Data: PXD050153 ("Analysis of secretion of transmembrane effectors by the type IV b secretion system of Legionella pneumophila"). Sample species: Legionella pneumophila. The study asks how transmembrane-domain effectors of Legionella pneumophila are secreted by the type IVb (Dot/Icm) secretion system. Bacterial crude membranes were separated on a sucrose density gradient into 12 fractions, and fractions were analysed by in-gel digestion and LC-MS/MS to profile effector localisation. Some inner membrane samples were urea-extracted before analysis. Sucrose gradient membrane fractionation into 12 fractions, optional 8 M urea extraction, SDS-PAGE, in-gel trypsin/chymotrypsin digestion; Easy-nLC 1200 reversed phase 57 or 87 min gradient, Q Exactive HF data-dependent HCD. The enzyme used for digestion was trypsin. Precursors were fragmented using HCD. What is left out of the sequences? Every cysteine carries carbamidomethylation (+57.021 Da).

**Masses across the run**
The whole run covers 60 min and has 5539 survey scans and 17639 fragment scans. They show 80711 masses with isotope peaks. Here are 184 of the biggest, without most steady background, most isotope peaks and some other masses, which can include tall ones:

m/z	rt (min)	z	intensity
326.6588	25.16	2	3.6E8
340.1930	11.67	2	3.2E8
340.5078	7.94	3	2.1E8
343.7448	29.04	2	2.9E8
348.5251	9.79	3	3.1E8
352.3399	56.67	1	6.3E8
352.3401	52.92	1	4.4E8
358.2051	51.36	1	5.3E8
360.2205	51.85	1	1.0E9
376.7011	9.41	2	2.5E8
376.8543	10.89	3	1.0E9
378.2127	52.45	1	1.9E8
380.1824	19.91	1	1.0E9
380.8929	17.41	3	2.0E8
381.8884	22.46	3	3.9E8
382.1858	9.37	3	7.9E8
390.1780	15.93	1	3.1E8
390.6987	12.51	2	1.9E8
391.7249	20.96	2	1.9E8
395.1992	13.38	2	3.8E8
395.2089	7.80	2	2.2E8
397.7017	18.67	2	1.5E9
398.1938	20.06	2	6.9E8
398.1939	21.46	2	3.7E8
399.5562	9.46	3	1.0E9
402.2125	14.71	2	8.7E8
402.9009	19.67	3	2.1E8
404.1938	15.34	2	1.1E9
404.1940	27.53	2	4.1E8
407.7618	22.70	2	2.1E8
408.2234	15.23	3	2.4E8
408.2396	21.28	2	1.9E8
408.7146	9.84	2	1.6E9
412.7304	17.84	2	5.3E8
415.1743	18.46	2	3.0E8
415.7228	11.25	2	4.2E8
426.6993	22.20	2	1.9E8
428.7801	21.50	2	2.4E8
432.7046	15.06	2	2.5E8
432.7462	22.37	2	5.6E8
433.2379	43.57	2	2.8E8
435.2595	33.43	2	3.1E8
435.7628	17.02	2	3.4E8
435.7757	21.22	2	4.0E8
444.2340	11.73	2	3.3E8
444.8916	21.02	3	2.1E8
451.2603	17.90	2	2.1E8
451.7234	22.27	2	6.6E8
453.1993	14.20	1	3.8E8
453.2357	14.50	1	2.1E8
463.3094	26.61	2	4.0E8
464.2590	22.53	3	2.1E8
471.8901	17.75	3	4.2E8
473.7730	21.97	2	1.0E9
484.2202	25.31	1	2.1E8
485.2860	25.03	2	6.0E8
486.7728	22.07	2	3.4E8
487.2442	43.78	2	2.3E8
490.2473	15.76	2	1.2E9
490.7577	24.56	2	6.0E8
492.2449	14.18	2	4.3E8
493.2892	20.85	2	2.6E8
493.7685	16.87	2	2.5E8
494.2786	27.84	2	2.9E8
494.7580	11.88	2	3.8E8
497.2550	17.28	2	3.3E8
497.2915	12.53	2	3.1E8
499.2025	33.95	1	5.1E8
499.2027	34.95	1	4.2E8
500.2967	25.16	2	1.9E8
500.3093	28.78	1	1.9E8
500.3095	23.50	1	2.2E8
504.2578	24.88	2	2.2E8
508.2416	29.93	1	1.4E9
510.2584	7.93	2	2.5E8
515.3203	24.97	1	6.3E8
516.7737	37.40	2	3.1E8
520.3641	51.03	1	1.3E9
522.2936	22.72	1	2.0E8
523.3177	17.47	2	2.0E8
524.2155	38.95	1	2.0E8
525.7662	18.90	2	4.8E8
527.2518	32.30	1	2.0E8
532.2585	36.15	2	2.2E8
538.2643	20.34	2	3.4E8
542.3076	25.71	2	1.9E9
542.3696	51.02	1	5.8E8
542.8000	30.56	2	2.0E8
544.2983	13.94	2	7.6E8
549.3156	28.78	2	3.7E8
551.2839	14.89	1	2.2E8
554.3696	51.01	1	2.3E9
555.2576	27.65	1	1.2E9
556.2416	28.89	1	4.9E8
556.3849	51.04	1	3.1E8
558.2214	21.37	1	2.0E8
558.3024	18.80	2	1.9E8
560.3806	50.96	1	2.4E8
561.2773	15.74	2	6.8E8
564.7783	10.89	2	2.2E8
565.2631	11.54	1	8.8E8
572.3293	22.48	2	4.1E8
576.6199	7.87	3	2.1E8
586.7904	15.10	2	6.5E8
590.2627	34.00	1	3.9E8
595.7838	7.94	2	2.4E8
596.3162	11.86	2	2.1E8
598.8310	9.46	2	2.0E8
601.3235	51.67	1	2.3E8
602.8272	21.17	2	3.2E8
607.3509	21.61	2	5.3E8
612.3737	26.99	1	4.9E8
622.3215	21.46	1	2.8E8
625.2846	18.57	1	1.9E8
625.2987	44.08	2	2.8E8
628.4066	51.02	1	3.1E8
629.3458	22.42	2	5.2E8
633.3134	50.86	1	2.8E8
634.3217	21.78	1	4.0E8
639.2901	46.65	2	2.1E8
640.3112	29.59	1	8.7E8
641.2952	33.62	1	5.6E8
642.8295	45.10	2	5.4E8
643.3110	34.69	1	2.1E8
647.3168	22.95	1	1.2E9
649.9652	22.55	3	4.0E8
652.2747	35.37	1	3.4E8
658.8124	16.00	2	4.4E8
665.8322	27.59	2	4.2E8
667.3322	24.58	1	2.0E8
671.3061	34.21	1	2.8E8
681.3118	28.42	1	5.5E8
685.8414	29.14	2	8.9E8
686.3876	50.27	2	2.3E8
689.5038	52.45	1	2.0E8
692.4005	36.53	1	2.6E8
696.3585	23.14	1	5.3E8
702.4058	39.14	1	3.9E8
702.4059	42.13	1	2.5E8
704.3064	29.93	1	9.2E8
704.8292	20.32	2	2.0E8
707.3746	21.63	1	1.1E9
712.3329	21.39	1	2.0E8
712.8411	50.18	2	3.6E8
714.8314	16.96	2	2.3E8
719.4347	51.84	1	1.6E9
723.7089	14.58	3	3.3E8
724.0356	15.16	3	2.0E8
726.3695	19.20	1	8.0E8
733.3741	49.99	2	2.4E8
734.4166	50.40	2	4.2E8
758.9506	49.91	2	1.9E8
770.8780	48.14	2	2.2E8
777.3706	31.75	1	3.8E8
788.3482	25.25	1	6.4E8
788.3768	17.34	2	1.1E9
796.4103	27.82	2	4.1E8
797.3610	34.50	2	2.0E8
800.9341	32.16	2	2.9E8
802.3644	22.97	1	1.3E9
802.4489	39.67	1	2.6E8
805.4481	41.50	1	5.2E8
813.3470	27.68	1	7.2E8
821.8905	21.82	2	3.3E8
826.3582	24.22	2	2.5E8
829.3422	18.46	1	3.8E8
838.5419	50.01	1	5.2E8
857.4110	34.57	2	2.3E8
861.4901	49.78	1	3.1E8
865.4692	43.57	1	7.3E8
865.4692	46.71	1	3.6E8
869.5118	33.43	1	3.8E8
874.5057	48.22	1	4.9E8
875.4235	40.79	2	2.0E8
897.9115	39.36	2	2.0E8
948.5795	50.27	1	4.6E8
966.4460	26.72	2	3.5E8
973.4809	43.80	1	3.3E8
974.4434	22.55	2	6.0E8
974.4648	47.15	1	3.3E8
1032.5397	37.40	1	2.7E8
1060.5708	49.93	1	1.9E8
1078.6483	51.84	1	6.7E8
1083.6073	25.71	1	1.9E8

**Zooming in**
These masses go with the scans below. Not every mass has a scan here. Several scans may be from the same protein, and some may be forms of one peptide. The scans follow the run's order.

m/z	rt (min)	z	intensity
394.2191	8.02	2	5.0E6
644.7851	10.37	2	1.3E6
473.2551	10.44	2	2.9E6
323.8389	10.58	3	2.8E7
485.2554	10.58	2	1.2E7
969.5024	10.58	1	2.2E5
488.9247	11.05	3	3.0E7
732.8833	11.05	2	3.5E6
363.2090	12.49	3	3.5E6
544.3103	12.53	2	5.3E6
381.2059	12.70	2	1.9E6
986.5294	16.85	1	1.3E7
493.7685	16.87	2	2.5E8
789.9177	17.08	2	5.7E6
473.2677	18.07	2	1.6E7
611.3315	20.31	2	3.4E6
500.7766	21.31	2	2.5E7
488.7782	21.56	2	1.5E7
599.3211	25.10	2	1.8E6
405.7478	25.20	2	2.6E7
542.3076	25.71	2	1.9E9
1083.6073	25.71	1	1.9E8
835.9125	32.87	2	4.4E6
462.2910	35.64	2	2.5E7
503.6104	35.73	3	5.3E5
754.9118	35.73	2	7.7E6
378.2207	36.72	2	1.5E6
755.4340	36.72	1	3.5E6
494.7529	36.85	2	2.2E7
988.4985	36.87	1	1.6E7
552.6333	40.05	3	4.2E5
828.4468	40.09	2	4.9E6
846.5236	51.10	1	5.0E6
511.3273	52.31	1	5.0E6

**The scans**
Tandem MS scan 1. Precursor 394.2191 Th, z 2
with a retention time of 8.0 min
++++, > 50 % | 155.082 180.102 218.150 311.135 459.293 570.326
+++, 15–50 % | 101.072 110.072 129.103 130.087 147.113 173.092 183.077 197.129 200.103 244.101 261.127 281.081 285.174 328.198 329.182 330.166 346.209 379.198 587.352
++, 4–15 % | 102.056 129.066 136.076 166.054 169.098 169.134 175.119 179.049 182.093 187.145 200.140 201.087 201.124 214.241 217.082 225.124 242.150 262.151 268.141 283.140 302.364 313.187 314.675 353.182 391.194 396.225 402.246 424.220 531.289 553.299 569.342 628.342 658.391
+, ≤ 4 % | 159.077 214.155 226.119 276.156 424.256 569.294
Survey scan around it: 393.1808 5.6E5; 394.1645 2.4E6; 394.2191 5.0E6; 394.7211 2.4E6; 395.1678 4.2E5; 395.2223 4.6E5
Leading candidate: EAQIQAK, probability 99%
Protein: ATP synthase subunit b (atpF, Q5ZR97)
What each peak is: b3-H2O = 311.135 | y4 = 459.293 | y2 = 218.150 | y5-NH3 = 570.326 | y3-NH3 = 329.182 | b2-H2O = 183.077 | y1-H2O = 129.103 | y3 = 346.209 | imm. Q = 101.072 | y1 = 147.113 | y3-H2O = 328.198 | a2 = 173.092 | y5 = 587.352 | int AQ = 200.103 | y1-NH3 = 130.087 | a1 = 102.056 | int QI = 242.150 | b4-H2O = 424.220 | y2-NH3 = 201.124 | y2-H2O = 200.140 | b2 = 201.087 | int AQI = 313.187 | y6 = 658.391 | int QI-CO = 214.155

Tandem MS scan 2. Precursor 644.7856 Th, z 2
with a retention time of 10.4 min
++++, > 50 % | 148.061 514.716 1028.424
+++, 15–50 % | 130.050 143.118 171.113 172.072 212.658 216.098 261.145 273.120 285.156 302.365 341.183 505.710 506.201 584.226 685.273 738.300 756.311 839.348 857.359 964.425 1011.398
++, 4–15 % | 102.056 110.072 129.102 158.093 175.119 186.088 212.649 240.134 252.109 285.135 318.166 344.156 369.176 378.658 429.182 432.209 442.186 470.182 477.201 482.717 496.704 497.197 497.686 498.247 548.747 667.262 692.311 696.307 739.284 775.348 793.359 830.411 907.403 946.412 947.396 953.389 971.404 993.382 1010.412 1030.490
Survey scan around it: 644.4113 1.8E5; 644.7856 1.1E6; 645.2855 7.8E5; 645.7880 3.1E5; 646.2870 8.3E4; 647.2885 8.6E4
Leading candidate: NAM(ox)HNTATNGLE, probability 98%
Protein: Major outer membrane protein (lpg2961, Q5ZRC1)
What each peak is: y1 = 148.061 | b10 = 1028.424 | b10²⁺ = 514.716 | b7 = 756.311 | y2 = 261.145 | b10-CH4SO = 964.425 | int GL-CO = 143.118 | b5 = 584.226 | b10-NH3²⁺ = 506.201 | b10-H2O²⁺ = 505.710 | int TNG = 273.120 | b8-H2O = 839.348 | b10-NH3 = 1011.398 | b6 = 685.273 | int NGL = 285.156 | int NG = 172.072 | int NT = 216.098 | int GL = 171.113 | b8 = 857.359 | y1-H2O = 130.050 | b7-H2O = 738.300 | b10-H2O = 1010.412 | imm. H = 110.072 | b4 = 470.182 | imm. E = 102.056 | b2 = 186.088 | a2 = 158.093 | b9 = 971.404 | b9-H2O²⁺ = 477.201 | b9-CH4SO = 907.403 | b7-NH3 = 739.284 | y3 = 318.166 | a4 = 442.186 | y4 = 432.209 | b9-H2O = 953.389 | int ATNG = 344.156 | b8²⁺ = 429.182 | b8-CH4SO = 793.359 | b7²⁺ = 378.658 | b7-CH4SO = 692.311 | int HN = 252.109 | b6-H2O = 667.262

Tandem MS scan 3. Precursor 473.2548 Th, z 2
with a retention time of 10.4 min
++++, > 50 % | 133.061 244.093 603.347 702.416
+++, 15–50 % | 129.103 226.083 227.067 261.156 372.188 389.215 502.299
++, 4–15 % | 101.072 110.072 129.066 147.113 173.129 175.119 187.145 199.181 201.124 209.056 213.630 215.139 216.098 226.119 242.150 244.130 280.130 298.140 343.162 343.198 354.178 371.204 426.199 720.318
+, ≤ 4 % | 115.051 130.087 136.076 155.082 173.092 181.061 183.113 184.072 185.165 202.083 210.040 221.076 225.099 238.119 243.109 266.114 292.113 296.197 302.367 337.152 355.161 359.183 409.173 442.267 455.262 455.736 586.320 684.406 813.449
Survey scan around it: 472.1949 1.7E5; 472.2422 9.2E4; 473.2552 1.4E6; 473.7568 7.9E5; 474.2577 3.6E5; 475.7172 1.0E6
Leading candidate: DQVTIQNK, probability 99%
Protein: Chemotaxis methyl-accepting receptor HlyB-like 4HB MCP domain-containing protein (C3928_10780, A0A133WX94)
What each peak is: b2 = 244.093 | y5 = 603.347 | y6 = 702.416 | y2 = 261.156 | b2-NH3 = 227.067 | y3-NH3 = 372.188 | y1-H2O = 129.103 | y4 = 502.299 | y3 = 389.215 | b2-H2O = 226.083 | y3-H2O = 371.204 | a2 = 216.098 | y1 = 147.113 | b3 = 343.162 | int VT-CO = 173.129 | int VT = 201.124 | int IQ = 242.150 | int TI = 215.139 | imm. Q = 101.072 | int TI-CO = 187.145 | y6-NH3²⁺ = 343.198 | y2-NH3 = 244.130 | b4-H2O = 426.199 | y7-NH3 = 813.449 | y1-NH3 = 130.087 | int VT-H2O = 183.113 | int QN = 243.109 | y5-NH3 = 586.320 | y6-H2O = 684.406 | int QVTI = 442.267

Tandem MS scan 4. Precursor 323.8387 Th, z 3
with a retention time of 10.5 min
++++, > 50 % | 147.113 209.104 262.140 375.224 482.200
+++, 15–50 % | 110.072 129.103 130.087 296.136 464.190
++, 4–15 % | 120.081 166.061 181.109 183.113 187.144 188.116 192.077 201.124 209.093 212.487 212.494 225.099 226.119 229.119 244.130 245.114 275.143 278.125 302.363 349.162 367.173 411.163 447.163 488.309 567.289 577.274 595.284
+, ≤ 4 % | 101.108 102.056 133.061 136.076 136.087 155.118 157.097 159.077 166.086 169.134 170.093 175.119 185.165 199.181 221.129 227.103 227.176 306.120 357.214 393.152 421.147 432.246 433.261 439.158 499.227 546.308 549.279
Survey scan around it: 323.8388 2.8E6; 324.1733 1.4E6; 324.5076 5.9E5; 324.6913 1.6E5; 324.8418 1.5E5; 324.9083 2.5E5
Leading candidate: AHSADIIDK, probability 99%
Protein: ATP synthase subunit b (atpF, Q5ZR97)
What each peak is: y2 = 262.140 | b5 = 482.200 | b2 = 209.104 | y1 = 147.113 | y3 = 375.224 | y1-H2O = 129.103 | y1-NH3 = 130.087 | b5-H2O = 464.190 | b3 = 296.136 | imm. H = 110.072 | int HSAD = 411.163 | b4-H2O = 349.162 | y2-NH3 = 245.114 | b6 = 595.284 | y2-H2O = 244.130 | b4 = 367.173 | a2 = 181.109 | int DI-CO = 201.124 | b6-H2O = 577.274 | b3-H2O = 278.125 | a6 = 567.289 | int DI = 229.119 | y4 = 488.309 | y3²⁺ = 188.116 | int HS = 225.099 | y3-H2O = 357.214 | int II-CO = 199.181 | imm. K = 101.108 | int SA = 159.077 | int II = 227.176

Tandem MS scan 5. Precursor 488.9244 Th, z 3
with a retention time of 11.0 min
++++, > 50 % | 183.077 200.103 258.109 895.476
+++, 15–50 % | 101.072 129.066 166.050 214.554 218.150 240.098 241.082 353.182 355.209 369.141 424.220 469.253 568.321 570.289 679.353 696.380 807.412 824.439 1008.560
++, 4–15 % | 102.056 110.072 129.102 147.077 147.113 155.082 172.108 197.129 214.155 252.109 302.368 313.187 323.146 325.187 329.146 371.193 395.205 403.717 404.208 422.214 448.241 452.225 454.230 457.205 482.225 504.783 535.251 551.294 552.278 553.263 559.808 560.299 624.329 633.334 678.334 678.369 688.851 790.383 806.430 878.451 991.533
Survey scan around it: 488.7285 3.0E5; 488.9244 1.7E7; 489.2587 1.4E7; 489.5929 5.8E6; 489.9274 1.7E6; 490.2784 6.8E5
Leading candidate: AQEQIAQQVNHAK, probability 99%
Protein: ATP synthase subunit b (atpF, Q5ZR97)
What each peak is: b2 = 200.103 | b2-NH3 = 183.077 | y8 = 895.476 | int QE = 258.109 | y6 = 696.380 | int QE-H2O = 240.098 | y5 = 568.321 | y4 = 469.253 | imm. Q = 101.072 | y7 = 824.439 | y7-NH3 = 807.412 | int EQI-H2O = 353.182 | y3 = 355.209 | y9 = 1008.560 | y6-NH3 = 679.353 | y2 = 218.150 | b5 = 570.289 | y1 = 147.113 | b3 = 329.146 | y8²⁺ = 448.241 | y9²⁺ = 504.783 | b4 = 457.205 | y11-H2O²⁺ = 624.329 | b5-NH3 = 553.263 | y8-NH3 = 878.451 | y1-H2O = 129.102 | int EQI = 371.193 | int NH = 252.109 | y10-NH3²⁺ = 560.299 | y7-NH3²⁺ = 404.208 | y4-NH3 = 452.225 | imm. H = 110.072 | int QIA = 313.187 | a2 = 172.108 | y11²⁺ = 633.334 | y5-NH3 = 551.294 | b5-H2O = 552.278 | imm. E = 102.056 | int NHA = 323.146 | y9-NH3 = 991.533 | y12-NH3²⁺ = 688.851 | int VNHA = 422.214

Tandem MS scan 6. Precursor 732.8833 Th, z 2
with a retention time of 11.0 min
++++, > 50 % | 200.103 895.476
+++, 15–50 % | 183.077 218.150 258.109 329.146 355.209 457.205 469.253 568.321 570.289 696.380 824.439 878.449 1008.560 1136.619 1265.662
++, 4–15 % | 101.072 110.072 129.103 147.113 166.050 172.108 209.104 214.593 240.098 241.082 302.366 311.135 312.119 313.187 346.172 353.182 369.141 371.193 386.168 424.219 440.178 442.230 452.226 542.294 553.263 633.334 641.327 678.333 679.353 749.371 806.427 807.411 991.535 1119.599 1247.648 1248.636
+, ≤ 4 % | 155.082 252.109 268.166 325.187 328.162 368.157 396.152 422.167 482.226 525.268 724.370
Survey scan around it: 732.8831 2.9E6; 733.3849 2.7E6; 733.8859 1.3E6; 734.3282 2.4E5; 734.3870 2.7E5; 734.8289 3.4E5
The same neutral mass as scan 5, in a different charge state and at about the same time. Shared peaks include scan 5's y3, y4, y5, y6, y7, y8, y9 and y11²⁺.
Leading candidate: AQEQIAQQVNHAK, probability 99%
Protein: ATP synthase subunit b (atpF, Q5ZR97)
What each peak is: y8 = 895.476 | b2 = 200.103 | y9 = 1008.560 | b2-NH3 = 183.077 | y4 = 469.253 | b4 = 457.205 | y7 = 824.439 | b3 = 329.146 | int QE = 258.109 | y11 = 1265.662 | y5 = 568.321 | y3 = 355.209 | y6 = 696.380 | y8-NH3 = 878.449 | b5 = 570.289 | y10 = 1136.619 | y2 = 218.150 | y7-NH3 = 807.411 | int QE-H2O = 240.098 | b4-NH3 = 440.178 | a5 = 542.294 | int EQI-H2O = 353.182 | y10-NH3 = 1119.599 | y1 = 147.113 | int QEQ = 386.168 | y9-NH3 = 991.535 | b5-NH3 = 553.263 | y6-NH3 = 679.353 | b3-NH3 = 312.119 | int EQI = 371.193 | y4-NH3 = 452.226 | y11-NH3 = 1248.636 | imm. Q = 101.072 | y11²⁺ = 633.334 | a2 = 172.108 | b6 = 641.327 | int QIA = 313.187 | y11-H2O = 1247.648 | int EQIA = 442.230 | int HA = 209.104 | y1-H2O = 129.103 | b3-H2O = 311.135 | imm. H = 110.072 | p-NH3²⁺ = 724.370 | int NH = 252.109 | int QEQ-H2O = 368.157 | int AQQ = 328.162

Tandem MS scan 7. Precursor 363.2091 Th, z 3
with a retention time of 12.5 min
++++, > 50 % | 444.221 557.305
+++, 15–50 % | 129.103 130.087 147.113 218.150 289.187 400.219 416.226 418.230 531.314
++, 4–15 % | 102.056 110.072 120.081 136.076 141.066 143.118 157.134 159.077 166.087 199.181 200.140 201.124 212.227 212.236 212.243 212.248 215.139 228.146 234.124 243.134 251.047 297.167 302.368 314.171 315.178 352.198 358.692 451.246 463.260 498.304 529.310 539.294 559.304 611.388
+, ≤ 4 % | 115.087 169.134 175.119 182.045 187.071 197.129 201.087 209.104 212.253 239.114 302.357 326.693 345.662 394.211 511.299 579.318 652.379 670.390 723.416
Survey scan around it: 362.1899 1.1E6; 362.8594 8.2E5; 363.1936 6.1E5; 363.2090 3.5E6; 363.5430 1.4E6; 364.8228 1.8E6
Leading candidate: RASEIIEAAK, probability 99%
Protein: ATP synthase subunit b (atpF, Q5ZR97)
What each peak is: b4 = 444.221 | b5 = 557.305 | y4 = 418.230 | y1 = 147.113 | y5 = 531.314 | y1-H2O = 129.103 | y3 = 289.187 | y2 = 218.150 | b7²⁺ = 400.219 | a4 = 416.226 | y1-NH3 = 130.087 | a5 = 529.310 | b3 = 315.178 | int AS-H2O = 141.066 | y2-NH3 = 201.124 | imm. E = 102.056 | int EI = 243.134 | int IEA = 314.171 | y2-H2O = 200.140 | int EI-CO = 215.139 | int AS = 159.077 | b3-H2O = 297.167 | b5-H2O = 539.294 | b2 = 228.146 | b6-H2O²⁺ = 326.693 | b6 = 670.390 | int EA = 201.087 | b6-H2O = 652.379

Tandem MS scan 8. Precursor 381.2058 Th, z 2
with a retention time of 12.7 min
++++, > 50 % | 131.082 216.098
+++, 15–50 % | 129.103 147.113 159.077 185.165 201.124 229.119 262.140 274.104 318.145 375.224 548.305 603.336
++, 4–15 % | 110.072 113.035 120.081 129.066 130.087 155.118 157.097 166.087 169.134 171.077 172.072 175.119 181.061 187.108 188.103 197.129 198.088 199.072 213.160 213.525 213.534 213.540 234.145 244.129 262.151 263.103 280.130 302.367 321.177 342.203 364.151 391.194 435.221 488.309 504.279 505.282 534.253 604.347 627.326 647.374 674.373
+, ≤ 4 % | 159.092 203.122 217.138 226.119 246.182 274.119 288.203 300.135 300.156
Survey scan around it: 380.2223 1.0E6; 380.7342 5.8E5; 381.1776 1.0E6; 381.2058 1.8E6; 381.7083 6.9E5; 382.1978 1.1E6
Relative to scan 4, the neutral mass is about 208.10 Da lighter. The peaks in common include scan 4's y1, y2, y3 and y4. Shifted by that mass: scan 4's b4 to 159.077 (b2 here), b5 to 274.104 (b3 here).
Leading candidate: SADIIDK, probability 98%
Protein: ATP synthase subunit b (atpF, Q5ZR97)
What each peak is: a2 = 131.082 | y5 = 603.336 | y2 = 262.140 | b2 = 159.077 | y1-H2O = 129.103 | y3 = 375.224 | y1 = 147.113 | int DI-CO = 201.124 | int DI = 229.119 | b3 = 274.104 | y4 = 488.309 | y6 = 674.373 | y1-NH3 = 130.087 | int DII = 342.203 | y2-H2O = 244.129 | int ADI = 300.156

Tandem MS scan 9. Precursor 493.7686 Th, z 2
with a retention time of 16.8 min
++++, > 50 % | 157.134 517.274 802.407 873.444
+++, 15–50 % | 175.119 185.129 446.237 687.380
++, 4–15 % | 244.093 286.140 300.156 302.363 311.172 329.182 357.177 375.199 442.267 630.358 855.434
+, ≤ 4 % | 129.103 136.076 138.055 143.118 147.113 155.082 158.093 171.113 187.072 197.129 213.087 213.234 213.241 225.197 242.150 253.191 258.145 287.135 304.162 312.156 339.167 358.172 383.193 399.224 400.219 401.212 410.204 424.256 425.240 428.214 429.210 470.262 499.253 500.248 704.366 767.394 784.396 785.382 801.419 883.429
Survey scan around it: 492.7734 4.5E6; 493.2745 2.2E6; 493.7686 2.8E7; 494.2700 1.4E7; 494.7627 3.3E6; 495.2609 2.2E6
Leading candidate: IADGLAAAER, probability 99%
Protein: ATP synthase subunit b (atpF, Q5ZR97)
What each peak is: y8 = 802.407 | y5 = 517.274 | a2 = 157.134 | y9 = 873.444 | y7 = 687.380 | b2 = 185.129 | y4 = 446.237 | y1 = 175.119 | y6 = 630.358 | b4 = 357.177 | a4 = 329.182 | y3 = 375.199 | int DGL = 286.140 | b3 = 300.156 | a5 = 442.267 | int ADG = 244.093 | y9-H2O = 855.434 | y8-H2O = 784.396 | b4-H2O = 339.167 | y2 = 304.162 | int GLA = 242.150 | y5-NH3 = 500.248 | y3-NH3 = 358.172 | int GL-CO = 143.118 | y4-NH3 = 429.210 | y2-NH3 = 287.135 | int GL = 171.113 | b5 = 470.262 | int AD = 187.072 | y8-NH3 = 785.382 | y1-NH3 = 158.093

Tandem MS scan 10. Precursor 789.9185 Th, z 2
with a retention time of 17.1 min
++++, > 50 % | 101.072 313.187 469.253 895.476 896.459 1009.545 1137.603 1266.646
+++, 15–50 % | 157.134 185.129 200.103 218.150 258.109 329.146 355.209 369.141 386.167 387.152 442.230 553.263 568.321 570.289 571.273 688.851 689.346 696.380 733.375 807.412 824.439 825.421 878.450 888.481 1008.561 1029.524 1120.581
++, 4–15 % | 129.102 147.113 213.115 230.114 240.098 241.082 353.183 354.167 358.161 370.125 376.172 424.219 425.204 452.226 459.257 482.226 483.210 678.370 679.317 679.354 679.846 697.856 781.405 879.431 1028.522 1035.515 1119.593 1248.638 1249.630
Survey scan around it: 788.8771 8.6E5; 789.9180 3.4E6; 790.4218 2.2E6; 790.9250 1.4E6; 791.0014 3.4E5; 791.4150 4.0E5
Compared with scan 6, the neutral mass is about 114.07 Da heavier. Shared peaks include that scan's y1, y2, y3, y4, y5 and y6. Moved by the same mass: that scan's y8 to 1009.545 (y9 here).
Leading candidate: LAQEQIAQ(deam)QVNHAK, probability 75%; or LAQEQ(deam)IAQQVNHAK, probability 20%
Positional isomers that this scan does not fully resolve.
Protein: ATP synthase subunit b (atpF, Q5ZR97)
What each peak is (top candidate): y8 = 896.459 | imm. Q = 101.072 | b3 = 313.187 | y10 = 1137.603 | y9 = 1009.545 | y4 = 469.253 | y11 = 1266.646 | int QE = 258.109 | y6 = 696.380 | b2 = 185.129 | b4 = 442.230 | y5 = 568.321 | y3 = 355.209 | y7 = 825.421 | y12-NH3²⁺ = 689.346 | a2 = 157.134 | b5 = 570.289 | int AQ = 200.103 | y2 = 218.150 | y12-H2O²⁺ = 688.851 | int QEQ = 386.167 | int AQE = 329.146 | y10-NH3 = 1120.581 | b5-NH3 = 553.263 | y13²⁺ = 733.375 | y12²⁺ = 697.856 | y6-NH3 = 679.354 | y1 = 147.113 | y8-NH3 = 879.431 | int QE-H2O = 240.098 | y11-NH3 = 1249.630 | b4-H2O = 424.219 | int QE-CO = 230.114 | p-NH3²⁺ = 781.405 | y11-H2O = 1248.638 | b4-NH3 = 425.204 | y4-NH3 = 452.226 | y1-H2O = 129.102

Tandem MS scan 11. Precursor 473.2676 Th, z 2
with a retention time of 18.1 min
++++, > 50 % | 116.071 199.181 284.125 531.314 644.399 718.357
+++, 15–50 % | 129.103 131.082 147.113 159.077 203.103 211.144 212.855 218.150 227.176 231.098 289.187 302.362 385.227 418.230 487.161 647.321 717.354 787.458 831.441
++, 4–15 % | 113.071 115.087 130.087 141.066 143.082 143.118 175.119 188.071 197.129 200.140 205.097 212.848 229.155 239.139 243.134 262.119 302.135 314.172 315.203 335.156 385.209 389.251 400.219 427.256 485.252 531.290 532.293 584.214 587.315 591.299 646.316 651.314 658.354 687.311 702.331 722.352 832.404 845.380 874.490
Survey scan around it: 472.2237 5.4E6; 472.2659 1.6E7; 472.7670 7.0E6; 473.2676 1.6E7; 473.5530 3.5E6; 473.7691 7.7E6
Compared with scan 7, the neutral mass is about 142.08 Da lighter. Shared peaks include scan 7's y1, y2, y3, y4 and y5. Moved by the same mass: scan 7's b4 to 302.135 (b3 here).
Leading candidate: ASE(me)IIEAAK, probability 90%
Protein: ATP synthase subunit b (atpF, Q5ZR97)
What each peak is: y5 = 531.314 | y6 = 644.399 | b3-H2O = 284.125 | y4 = 418.230 | y3 = 289.187 | y7 = 787.458 | a2 = 131.082 | b2 = 159.077 | y1 = 147.113 | y7-H2O²⁺ = 385.227 | y1-H2O = 129.103 | y2 = 218.150 | y8 = 874.490 | y4-H2O = 400.219 | y1-NH3 = 130.087 | b3 = 302.135 | int IEA = 314.172 | int IEAA = 385.209 | b2-H2O = 141.066 | y2-H2O = 200.140 | int IIEA = 427.256

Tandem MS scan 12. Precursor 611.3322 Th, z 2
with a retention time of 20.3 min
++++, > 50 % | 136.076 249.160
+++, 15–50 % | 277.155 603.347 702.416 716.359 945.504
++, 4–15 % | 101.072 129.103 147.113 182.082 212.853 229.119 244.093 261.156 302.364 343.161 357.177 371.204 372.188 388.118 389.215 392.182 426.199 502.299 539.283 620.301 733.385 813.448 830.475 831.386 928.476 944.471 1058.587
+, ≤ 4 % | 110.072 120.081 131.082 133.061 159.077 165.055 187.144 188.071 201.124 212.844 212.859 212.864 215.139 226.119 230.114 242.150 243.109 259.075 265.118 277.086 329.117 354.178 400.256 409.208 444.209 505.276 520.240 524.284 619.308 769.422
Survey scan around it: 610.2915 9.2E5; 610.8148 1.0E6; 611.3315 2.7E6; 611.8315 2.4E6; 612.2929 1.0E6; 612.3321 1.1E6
Relative to scan 3, this peptide measures about 276.15 Da heavier. The peaks in common include that scan's y1, y2, y3, y4, y5 and y6. Moved by the same mass: that scan's b2 to 520.240 (b4 here), b3 to 619.308 (b5 here).
Leading candidate: YLDQVTIQNK, probability 99%
Protein: Chemotaxis methyl-accepting receptor HlyB-like 4HB MCP domain-containing protein (C3928_10780, A0A133WX94)
What each peak is: imm. Y = 136.076 | a2 = 249.160 | b2 = 277.155 | y8 = 945.504 | y5 = 603.347 | y6 = 702.416 | y3 = 389.215 | int DQ = 244.093 | y3-NH3 = 372.188 | y2 = 261.156 | y1-H2O = 129.103 | b8-NH3 = 944.471 | y4 = 502.299 | y7 = 830.475 | b3 = 392.182 | y7-NH3 = 813.448 | y3-H2O = 371.204 | y8-NH3 = 928.476 | imm. Q = 101.072 | int LDQ = 357.177 | int DQV = 343.161 | int LD = 229.119 | y9 = 1058.587 | y1 = 147.113 | int TI = 215.139 | b4 = 520.240 | int VT = 201.124 | int DQVT = 444.209 | int TI-CO = 187.144 | b5 = 619.308 | int QN = 243.109 | int IQ = 242.150

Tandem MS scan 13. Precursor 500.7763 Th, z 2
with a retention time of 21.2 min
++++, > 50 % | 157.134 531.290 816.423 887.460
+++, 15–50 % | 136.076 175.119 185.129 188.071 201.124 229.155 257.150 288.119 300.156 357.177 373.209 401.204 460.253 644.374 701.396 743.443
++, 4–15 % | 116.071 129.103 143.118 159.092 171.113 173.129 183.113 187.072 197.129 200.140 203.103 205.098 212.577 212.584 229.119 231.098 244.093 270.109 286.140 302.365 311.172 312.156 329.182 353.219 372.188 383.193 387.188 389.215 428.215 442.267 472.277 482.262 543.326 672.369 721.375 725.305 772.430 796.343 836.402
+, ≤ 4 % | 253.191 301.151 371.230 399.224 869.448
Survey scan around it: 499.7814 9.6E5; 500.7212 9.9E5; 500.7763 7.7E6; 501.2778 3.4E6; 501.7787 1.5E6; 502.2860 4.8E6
Against scan 9, the neutral mass is about 14.02 Da heavier. Shared peaks include that scan's b2, b3, b4 and y1. Moved by the same mass: that scan's y3 to 389.215, y4 to 460.253, y5 to 531.290, y6 to 644.374, y7 to 701.396.
Leading candidate: IADGLAAAE(me)R, probability 90%
Protein: ATP synthase subunit b (atpF, Q5ZR97)
What each peak is: y8 = 816.423 | y5 = 531.290 | a2 = 157.134 | y9 = 887.460 | y7 = 701.396 | b2 = 185.129 | y6 = 644.374 | y4 = 460.253 | b3 = 300.156 | y1 = 175.119 | b4 = 357.177 | y3 = 389.215 | a4 = 329.182 | int DGL = 286.140 | int GL = 171.113 | int AD = 187.072 | int ADG = 244.093 | int GL-CO = 143.118 | y3-NH3 = 372.188 | y9-H2O = 869.448 | y2-NH3 = 301.151

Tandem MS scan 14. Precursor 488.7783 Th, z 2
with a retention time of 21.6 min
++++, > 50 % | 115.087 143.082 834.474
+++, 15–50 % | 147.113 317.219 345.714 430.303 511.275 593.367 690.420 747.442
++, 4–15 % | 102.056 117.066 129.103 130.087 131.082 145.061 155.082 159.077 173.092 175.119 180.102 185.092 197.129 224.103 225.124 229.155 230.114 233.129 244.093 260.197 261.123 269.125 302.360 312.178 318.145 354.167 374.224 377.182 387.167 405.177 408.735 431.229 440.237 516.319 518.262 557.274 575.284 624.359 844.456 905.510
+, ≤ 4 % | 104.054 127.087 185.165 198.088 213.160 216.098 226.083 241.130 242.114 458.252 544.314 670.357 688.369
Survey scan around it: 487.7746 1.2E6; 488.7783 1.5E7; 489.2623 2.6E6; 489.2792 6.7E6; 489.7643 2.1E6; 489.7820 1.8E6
Leading candidate: AASGPYIGLK, probability 99%
Protein: Major outer membrane protein (lpg2961, Q5ZRC1)
What each peak is: a2 = 115.087 | y8 = 834.474 | b2 = 143.082 | y7 = 747.442 | y6 = 690.420 | y3 = 317.219 | y6²⁺ = 345.714 | y4 = 430.303 | y5 = 593.367 | y1 = 147.113 | int SGPY = 405.177 | y1-H2O = 129.103 | b3 = 230.114 | int SGP-H2O = 224.103 | int SG = 145.061 | b4-H2O = 269.125 | y1-NH3 = 130.087 | int AS = 159.077 | y9 = 905.510 | int GPYI = 431.229 | int PY-CO = 233.129 | y8-H2O²⁺ = 408.735 | int AS-CO = 131.082 | int PY = 261.123 | int GPY = 318.145 | y7²⁺ = 374.224 | y2 = 260.197 | int SG-CO = 117.066 | int GP = 155.082 | int ASG-H2O = 198.088 | int ASG = 216.098 | int SGP = 242.114 | int PYIGL = 544.314 | int GP-CO = 127.087

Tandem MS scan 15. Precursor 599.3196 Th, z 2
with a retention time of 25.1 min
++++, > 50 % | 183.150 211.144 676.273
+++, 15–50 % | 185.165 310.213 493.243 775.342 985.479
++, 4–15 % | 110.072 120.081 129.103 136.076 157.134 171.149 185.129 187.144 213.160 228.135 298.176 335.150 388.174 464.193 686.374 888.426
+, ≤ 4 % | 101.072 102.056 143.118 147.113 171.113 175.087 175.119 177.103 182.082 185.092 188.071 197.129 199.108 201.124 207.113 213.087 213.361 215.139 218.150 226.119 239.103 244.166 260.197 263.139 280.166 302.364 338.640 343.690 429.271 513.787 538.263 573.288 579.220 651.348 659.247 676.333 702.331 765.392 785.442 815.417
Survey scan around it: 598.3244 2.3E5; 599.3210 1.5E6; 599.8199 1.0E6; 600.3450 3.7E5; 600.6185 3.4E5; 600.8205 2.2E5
Leading candidate: IVPIVPDECR, probability 99%
Protein: Pyruvate dehydrogenase E1 component (aceE, A0A4V1ZI50)
What each peak is: y5 = 676.273 | int PI = 211.144 | int PI-CO = 183.150 | y6 = 775.342 | y8 = 985.479 | b3 = 310.213 | a2 = 185.165 | y8²⁺ = 493.243 | b2 = 213.160 | y3 = 464.193 | y7 = 888.426 | y2 = 335.150 | y6²⁺ = 388.174 | y5²⁺ = 338.640 | y1 = 175.119 | int PD-CO = 185.092 | y4 = 579.220 | int VP = 197.129 | y5-NH3 = 659.247 | imm. E = 102.056 | int PD = 213.087

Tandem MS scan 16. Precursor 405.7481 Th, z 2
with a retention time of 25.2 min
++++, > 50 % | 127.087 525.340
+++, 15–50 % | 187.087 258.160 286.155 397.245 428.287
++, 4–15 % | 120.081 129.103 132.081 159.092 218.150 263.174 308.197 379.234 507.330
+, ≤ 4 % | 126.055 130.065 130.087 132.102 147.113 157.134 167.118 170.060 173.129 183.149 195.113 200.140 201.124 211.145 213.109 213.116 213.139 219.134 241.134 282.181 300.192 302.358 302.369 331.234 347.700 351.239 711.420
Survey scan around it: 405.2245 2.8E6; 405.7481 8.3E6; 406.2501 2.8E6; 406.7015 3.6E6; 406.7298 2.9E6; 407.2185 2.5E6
Leading candidate: VWPPLAK, probability 99%
Protein: ATP synthase subunit b (atpF, Q5ZR97)
What each peak is: y5 = 525.340 | a2 = 258.160 | y4 = 428.287 | b2 = 286.155 | int PPLA = 379.234 | imm. W = 159.092 | y5²⁺ = 263.174 | int PPL = 308.197 | y1-H2O = 129.103 | y2 = 218.150 | int PLA = 282.181 | int PL = 211.145 | y1 = 147.113 | y3 = 331.234 | int PP = 195.113 | y6 = 711.420 | y6-NH3²⁺ = 347.700 | y1-NH3 = 130.087 | int PP-CO = 167.118 | int PL-CO = 183.149 | y2-H2O = 200.140 | y2-NH3 = 201.124

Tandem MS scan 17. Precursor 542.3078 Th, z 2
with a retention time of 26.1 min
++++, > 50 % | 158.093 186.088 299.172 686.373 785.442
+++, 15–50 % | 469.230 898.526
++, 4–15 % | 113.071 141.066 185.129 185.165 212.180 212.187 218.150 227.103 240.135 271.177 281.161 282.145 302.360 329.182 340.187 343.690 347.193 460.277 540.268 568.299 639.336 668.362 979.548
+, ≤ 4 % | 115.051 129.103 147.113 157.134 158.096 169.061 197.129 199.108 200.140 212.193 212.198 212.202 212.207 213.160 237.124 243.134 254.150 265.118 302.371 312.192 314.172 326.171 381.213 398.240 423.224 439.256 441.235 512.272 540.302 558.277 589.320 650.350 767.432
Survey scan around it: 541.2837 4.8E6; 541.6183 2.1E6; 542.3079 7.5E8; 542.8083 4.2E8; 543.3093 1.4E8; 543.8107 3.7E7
Leading candidate: NAIVPELEAK, probability 99%
Protein: Major outer membrane protein (lpg2961, Q5ZRC1)
What each peak is: y6 = 686.373 | b3 = 299.172 | b2 = 186.088 | a2 = 158.093 | y7 = 785.442 | y8 = 898.526 | int PELE = 469.230 | y4 = 460.277 | int PEL = 340.187 | int PE = 227.103 | int PELEA = 540.268 | b3-NH3 = 282.145 | a3 = 271.177 | y2 = 218.150 | int IV-CO = 185.165 | y3 = 347.193 | b3-H2O = 281.161 | y6²⁺ = 343.690 | y3-H2O = 329.182 | int AI = 185.129 | y6-H2O = 668.362 | b4 = 398.240 | int IV = 213.160 | y7-H2O = 767.432 | y5 = 589.320 | int IVPE = 439.256 | int EL = 243.134 | y1 = 147.113 | int AI-CO = 157.134 | int LEA = 314.172 | int VPE = 326.171 | int VP = 197.129 | b2-NH3 = 169.061 | y1-H2O = 129.103 | y2-H2O = 200.140 | int PE-CO = 199.108 | b4-NH3 = 381.213

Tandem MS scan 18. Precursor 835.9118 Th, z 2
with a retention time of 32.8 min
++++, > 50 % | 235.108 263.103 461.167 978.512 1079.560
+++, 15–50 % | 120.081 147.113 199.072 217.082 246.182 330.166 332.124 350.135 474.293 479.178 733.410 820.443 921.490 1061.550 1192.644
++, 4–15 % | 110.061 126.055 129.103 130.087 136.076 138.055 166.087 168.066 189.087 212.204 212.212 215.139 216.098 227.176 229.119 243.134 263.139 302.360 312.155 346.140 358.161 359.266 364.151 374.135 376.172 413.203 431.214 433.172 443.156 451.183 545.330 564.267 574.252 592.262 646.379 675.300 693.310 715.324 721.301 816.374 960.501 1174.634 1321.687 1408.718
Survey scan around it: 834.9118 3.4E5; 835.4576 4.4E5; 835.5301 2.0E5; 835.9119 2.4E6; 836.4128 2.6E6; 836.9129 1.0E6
Leading candidate: DFSELTGTSSTADIVK, probability 99%
Protein: Chemotaxis methyl-accepting receptor HlyB-like 4HB MCP domain-containing protein (C3928_10780, A0A133WX94)
What each peak is: y11 = 1079.560 | y10 = 978.512 | a2 = 235.108 | b2 = 263.103 | b4-H2O = 461.167 | b3-H2O = 332.124 | int SE = 217.082 | y8 = 820.443 | y12 = 1192.644 | int SEL = 330.166 | imm. F = 120.081 | y9 = 921.490 | b3 = 350.135 | b4 = 479.178 | int SE-H2O = 199.072 | y7 = 733.410 | y1 = 147.113 | y2 = 246.182 | y11-H2O = 1061.550 | y4 = 474.293 | int LT = 215.139 | y10-H2O = 960.501 | b5-H2O = 574.252 | y3 = 359.266 | b5 = 592.262 | y6 = 646.379 | int SEL-H2O = 312.155 | y5 = 545.330 | int FSE-H2O = 346.140 | y1-H2O = 129.103 | y1-NH3 = 130.087 | b6 = 693.310 | b6-H2O = 675.300 | y14 = 1408.718 | a4 = 451.183 | int TS = 189.087 | a5 = 564.267 | int FSE = 364.151 | y13 = 1321.687 | y12-H2O = 1174.634 | int DI = 229.119 | int SELT = 431.214 | int EL = 243.134

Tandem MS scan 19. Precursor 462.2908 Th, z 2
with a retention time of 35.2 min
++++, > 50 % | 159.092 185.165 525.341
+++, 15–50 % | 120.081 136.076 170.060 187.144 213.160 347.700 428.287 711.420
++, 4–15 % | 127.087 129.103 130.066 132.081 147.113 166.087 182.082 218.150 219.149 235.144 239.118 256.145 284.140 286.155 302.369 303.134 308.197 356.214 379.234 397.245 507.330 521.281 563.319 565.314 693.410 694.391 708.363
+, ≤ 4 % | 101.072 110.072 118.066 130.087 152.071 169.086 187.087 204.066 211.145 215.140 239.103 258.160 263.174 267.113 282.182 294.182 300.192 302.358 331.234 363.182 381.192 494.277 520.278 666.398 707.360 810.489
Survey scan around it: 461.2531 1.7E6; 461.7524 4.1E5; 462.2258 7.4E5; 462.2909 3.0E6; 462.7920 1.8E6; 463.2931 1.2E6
Against scan 16, the neutral mass is about 113.09 Da heavier. The peaks in common include scan 16's y1, y2, y3, y4, y5, y5²⁺ and y6.
Leading candidate: LVWPPLAK, probability 99%
Protein: ATP synthase subunit b (atpF, Q5ZR97)
What each peak is: y5 = 525.341 | a2 = 185.165 | imm. W = 159.092 | y6 = 711.420 | y4 = 428.287 | y6-NH3²⁺ = 347.700 | b2 = 213.160 | int WP-CO = 256.145 | int WP = 284.140 | int PPLA = 379.234 | int PPL = 308.197 | y1-H2O = 129.103 | y2 = 218.150 | y6-NH3 = 694.391 | y1 = 147.113 | int VW = 286.155 | y6²⁺ = 356.214 | int WPPL = 494.277 | int PLA = 282.182 | int WPP = 381.192 | int VW-CO = 258.160 | y7 = 810.489 | int PL = 211.145 | y1-NH3 = 130.087 | y5²⁺ = 263.174 | y3 = 331.234

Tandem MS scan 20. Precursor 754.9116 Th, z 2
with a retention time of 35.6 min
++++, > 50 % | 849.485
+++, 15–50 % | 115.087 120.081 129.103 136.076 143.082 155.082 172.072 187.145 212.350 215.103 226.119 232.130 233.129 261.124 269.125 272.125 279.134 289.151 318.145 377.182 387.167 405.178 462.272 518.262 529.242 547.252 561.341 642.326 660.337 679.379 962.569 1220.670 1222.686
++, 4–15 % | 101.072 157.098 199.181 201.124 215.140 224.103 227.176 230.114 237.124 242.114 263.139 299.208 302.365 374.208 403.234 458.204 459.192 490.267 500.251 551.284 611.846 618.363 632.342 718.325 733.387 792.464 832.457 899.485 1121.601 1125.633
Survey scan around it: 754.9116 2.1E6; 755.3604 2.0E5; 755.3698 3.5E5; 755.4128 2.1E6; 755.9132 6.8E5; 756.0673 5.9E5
Compared with scan 14, this peptide measures about 532.27 Da heavier. The peaks in common include that scan's b2 and b3. Moved by the same mass: scan 14's y1 to 679.379 (y6 here), y2 to 792.464 (y7 here), y3 to 849.485 (y8 here), y4 to 962.569 (y9 here), y5 to 1125.633 (y10 here).
Leading candidate: AASGPYIGLKYVGNV, probability 99%
Protein: Major outer membrane protein (lpg2961, Q5ZRC1)
What each peak is: y8 = 849.485 | int VG-CO = 129.103 | b2 = 143.082 | imm. Y = 136.076 | int GN = 172.072 | y9 = 962.569 | y6 = 679.379 | int PY = 261.124 | int PY-CO = 233.129 | a2 = 115.087 | b4-H2O = 269.125 | int GPY = 318.145 | int SGPY = 405.178 | y2 = 232.130 | y3-NH3 = 272.125 | b6-H2O = 529.242 | int GP = 155.082 | b7-H2O = 642.326 | int GLKY = 462.272 | y11 = 1222.686 | b6 = 547.252 | b12 = 1220.670 | y3 = 289.151 | b7 = 660.337 | y2-NH3 = 215.103 | a7 = 632.342 | b11 = 1121.601 | int YV = 263.139 | y8-NH3 = 832.457 | int PYI = 374.208 | y10 = 1125.633 | int SGP = 242.114 | y7 = 792.464 | y5 = 551.284 | b3 = 230.114 | int VG = 157.098 | int GLK = 299.208 | int SGP-H2O = 224.103 | y11²⁺ = 611.846

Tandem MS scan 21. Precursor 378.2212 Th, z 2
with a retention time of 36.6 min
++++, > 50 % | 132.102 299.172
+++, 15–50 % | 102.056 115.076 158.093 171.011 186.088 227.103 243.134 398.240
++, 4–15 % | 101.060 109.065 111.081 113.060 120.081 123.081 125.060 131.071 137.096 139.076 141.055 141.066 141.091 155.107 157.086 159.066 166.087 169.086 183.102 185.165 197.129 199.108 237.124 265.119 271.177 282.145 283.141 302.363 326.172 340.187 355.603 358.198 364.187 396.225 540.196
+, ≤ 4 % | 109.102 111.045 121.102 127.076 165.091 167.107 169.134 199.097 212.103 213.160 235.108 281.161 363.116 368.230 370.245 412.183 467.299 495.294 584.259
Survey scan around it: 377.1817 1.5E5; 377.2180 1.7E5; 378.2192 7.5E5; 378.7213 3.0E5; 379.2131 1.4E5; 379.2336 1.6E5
Against scan 17, this peptide measures about 328.17 Da lighter. Shared peaks include scan 17's b2, b3 and b4. Shifted by that mass: scan 17's y4 to 132.102 (y1 here), y6 to 358.198 (y3 here).
Leading candidate: NAIVPEL, probability 95%
Protein: Major outer membrane protein (lpg2961, Q5ZRC1)
What each peak is: b3 = 299.172 | y1 = 132.102 | b4 = 398.240 | b2 = 186.088 | int PE = 227.103 | imm. E = 102.056 | a2 = 158.093 | y2-H2O = 243.134 | a3 = 271.177 | y3 = 358.198 | int PE-CO = 199.108 | int VP = 197.129 | y3-H2O = 340.187 | int VPE = 326.172 | int IV-CO = 185.165 | b3-NH3 = 282.145 | b5 = 495.294 | b3-H2O = 281.161 | a4 = 370.245 | int IV = 213.160 | a5 = 467.299 | int VP-CO = 169.134

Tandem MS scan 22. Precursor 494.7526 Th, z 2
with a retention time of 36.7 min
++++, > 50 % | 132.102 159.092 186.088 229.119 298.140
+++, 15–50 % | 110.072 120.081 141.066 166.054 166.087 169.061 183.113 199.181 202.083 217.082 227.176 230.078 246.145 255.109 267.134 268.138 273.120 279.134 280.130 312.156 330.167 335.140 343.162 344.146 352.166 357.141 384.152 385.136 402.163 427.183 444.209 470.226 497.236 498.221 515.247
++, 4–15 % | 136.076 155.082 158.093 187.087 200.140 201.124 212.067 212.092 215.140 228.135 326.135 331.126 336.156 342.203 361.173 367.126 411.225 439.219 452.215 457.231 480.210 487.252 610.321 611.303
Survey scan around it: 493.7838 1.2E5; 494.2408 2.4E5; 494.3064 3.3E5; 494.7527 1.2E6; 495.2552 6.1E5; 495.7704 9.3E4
Leading candidate: ANSELLDNL, probability 99%
Protein: ATP synthase subunit b (atpF, Q5ZR97)
What each peak is: b2 = 186.088 | y1 = 132.102 | y2-NH3 = 229.119 | int SEL = 330.167 | b5 = 515.247 | b2-NH3 = 169.061 | y3-NH3 = 344.146 | b5-H2O = 497.236 | b4-NH3 = 385.136 | y2 = 246.145 | b4-H2O = 384.152 | b4 = 402.163 | b5-NH3 = 498.221 | b3 = 273.120 | int SEL-H2O = 312.156 | b3-H2O = 255.109 | int NSEL = 444.209 | y3-H2O = 343.162 | int NSE = 331.126 | a5 = 487.252 | b6-NH3 = 611.303 | y4-NH3 = 457.231 | y2-H2O = 228.135 | int LLD = 342.203 | b6-H2O = 610.321 | y3 = 361.173 | a2 = 158.093

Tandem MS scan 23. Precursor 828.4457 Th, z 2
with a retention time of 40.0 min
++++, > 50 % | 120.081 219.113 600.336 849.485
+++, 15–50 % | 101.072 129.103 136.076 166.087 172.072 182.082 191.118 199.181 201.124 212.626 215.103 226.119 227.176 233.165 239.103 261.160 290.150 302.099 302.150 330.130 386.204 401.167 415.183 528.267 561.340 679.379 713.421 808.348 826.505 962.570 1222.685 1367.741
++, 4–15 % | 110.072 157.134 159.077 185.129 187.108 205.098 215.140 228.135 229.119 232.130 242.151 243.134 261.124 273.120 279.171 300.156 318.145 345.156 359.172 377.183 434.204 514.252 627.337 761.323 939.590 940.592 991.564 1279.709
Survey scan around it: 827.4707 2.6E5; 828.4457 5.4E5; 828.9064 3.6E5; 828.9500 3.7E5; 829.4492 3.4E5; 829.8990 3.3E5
Relative to scan 20, this peptide measures about 147.07 Da heavier. Shared peaks include scan 20's y2, y6, y8, y9 and y11. Moved by the same mass: scan 20's b2 to 290.150 (b3 here), b3 to 377.183 (b4 here), b12 to 1367.741 (b13 here).
Leading candidate: FAASGPYIGLKYVGNV, probability 99%
Protein: Major outer membrane protein (lpg2961, Q5ZRC1)
What each peak is: imm. F = 120.081 | b2 = 219.113 | y8 = 849.485 | imm. Y = 136.076 | a2 = 191.118 | b3 = 290.150 | y6 = 679.379 | y2-NH3 = 215.103 | y11 = 1222.685 | b13 = 1367.741 | y9 = 962.570 | y12 = 1279.709 | int GPY = 318.145 | b4 = 377.183 | y2 = 232.130 | b5 = 434.204 | b4-H2O = 359.172

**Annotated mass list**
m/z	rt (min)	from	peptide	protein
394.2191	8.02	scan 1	EAQIQAK	atpF
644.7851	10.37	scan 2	NAM(ox)HNTATNGLE	Major outer membrane protein (Q5ZRC1)
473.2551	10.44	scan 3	DQVTIQNK	Chemotaxis methyl-accepting receptor HlyB-like 4HB MCP domain-containing protein (A0A133WX94)
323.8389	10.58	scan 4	AHSADIIDK	atpF
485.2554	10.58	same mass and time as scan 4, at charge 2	AHSADIIDK	atpF
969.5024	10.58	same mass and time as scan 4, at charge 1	AHSADIIDK	atpF
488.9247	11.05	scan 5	AQEQIAQQVNHAK	atpF
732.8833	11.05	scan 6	AQEQIAQQVNHAK	atpF
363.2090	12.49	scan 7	RASEIIEAAK	atpF
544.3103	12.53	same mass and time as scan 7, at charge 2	RASEIIEAAK	atpF
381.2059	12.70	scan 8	SADIIDK	atpF
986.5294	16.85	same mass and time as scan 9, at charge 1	IADGLAAAER	atpF
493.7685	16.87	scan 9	IADGLAAAER	atpF
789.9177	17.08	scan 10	LAQEQIAQ(deam)QVNHAK (site uncertain)	atpF
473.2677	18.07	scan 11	ASE(me)IIEAAK	atpF
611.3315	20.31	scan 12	YLDQVTIQNK	Chemotaxis methyl-accepting receptor HlyB-like 4HB MCP domain-containing protein (A0A133WX94)
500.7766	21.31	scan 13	IADGLAAAE(me)R	atpF
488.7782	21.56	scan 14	AASGPYIGLK	Major outer membrane protein (Q5ZRC1)
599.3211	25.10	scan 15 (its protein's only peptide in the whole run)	IVPIVPDECR	aceE (rests on one peptide)
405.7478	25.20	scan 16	VWPPLAK	atpF
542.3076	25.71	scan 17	NAIVPELEAK	Major outer membrane protein (Q5ZRC1)
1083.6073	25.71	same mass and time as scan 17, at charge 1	NAIVPELEAK	Major outer membrane protein (Q5ZRC1)
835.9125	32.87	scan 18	DFSELTGTSSTADIVK	Chemotaxis methyl-accepting receptor HlyB-like 4HB MCP domain-containing protein (A0A133WX94)
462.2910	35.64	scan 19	LVWPPLAK	atpF
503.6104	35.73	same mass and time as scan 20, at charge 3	AASGPYIGLKYVGNV	Major outer membrane protein (Q5ZRC1)
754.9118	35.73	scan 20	AASGPYIGLKYVGNV	Major outer membrane protein (Q5ZRC1)
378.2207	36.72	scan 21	NAIVPEL	Major outer membrane protein (Q5ZRC1)
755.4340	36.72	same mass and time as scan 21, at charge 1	NAIVPEL	Major outer membrane protein (Q5ZRC1)
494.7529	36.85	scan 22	ANSELLDNL	atpF
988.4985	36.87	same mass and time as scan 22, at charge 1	ANSELLDNL	atpF
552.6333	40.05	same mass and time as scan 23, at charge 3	FAASGPYIGLKYVGNV	Major outer membrane protein (Q5ZRC1)
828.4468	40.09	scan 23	FAASGPYIGLKYVGNV	Major outer membrane protein (Q5ZRC1)
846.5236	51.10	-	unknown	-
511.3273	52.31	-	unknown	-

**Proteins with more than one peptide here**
- Scans 1, 4, 5, 6, 7, 8, 9, 10, 11, 13, 16, 19 and 22: 11 peptides of ATP synthase subunit b (atpF, Q5ZR97). These scans cover residues 24-31, 40-49, 70-78, 82-91, 97-117 and 144-152 of its 156 residues.
- Scans 2, 14, 17, 20, 21 and 23: 6 peptides of Major outer membrane protein (lpg2961, Q5ZRC1). These scans cover residues 223-232, 259-270 and 273-288 of its 288 residues.
- Scans 3, 12 and 18: 3 peptides of Chemotaxis methyl-accepting receptor HlyB-like 4HB MCP domain-containing protein (C3928_10780, A0A133WX94). These scans cover residues 98-113 and 130-139 of its 173 residues.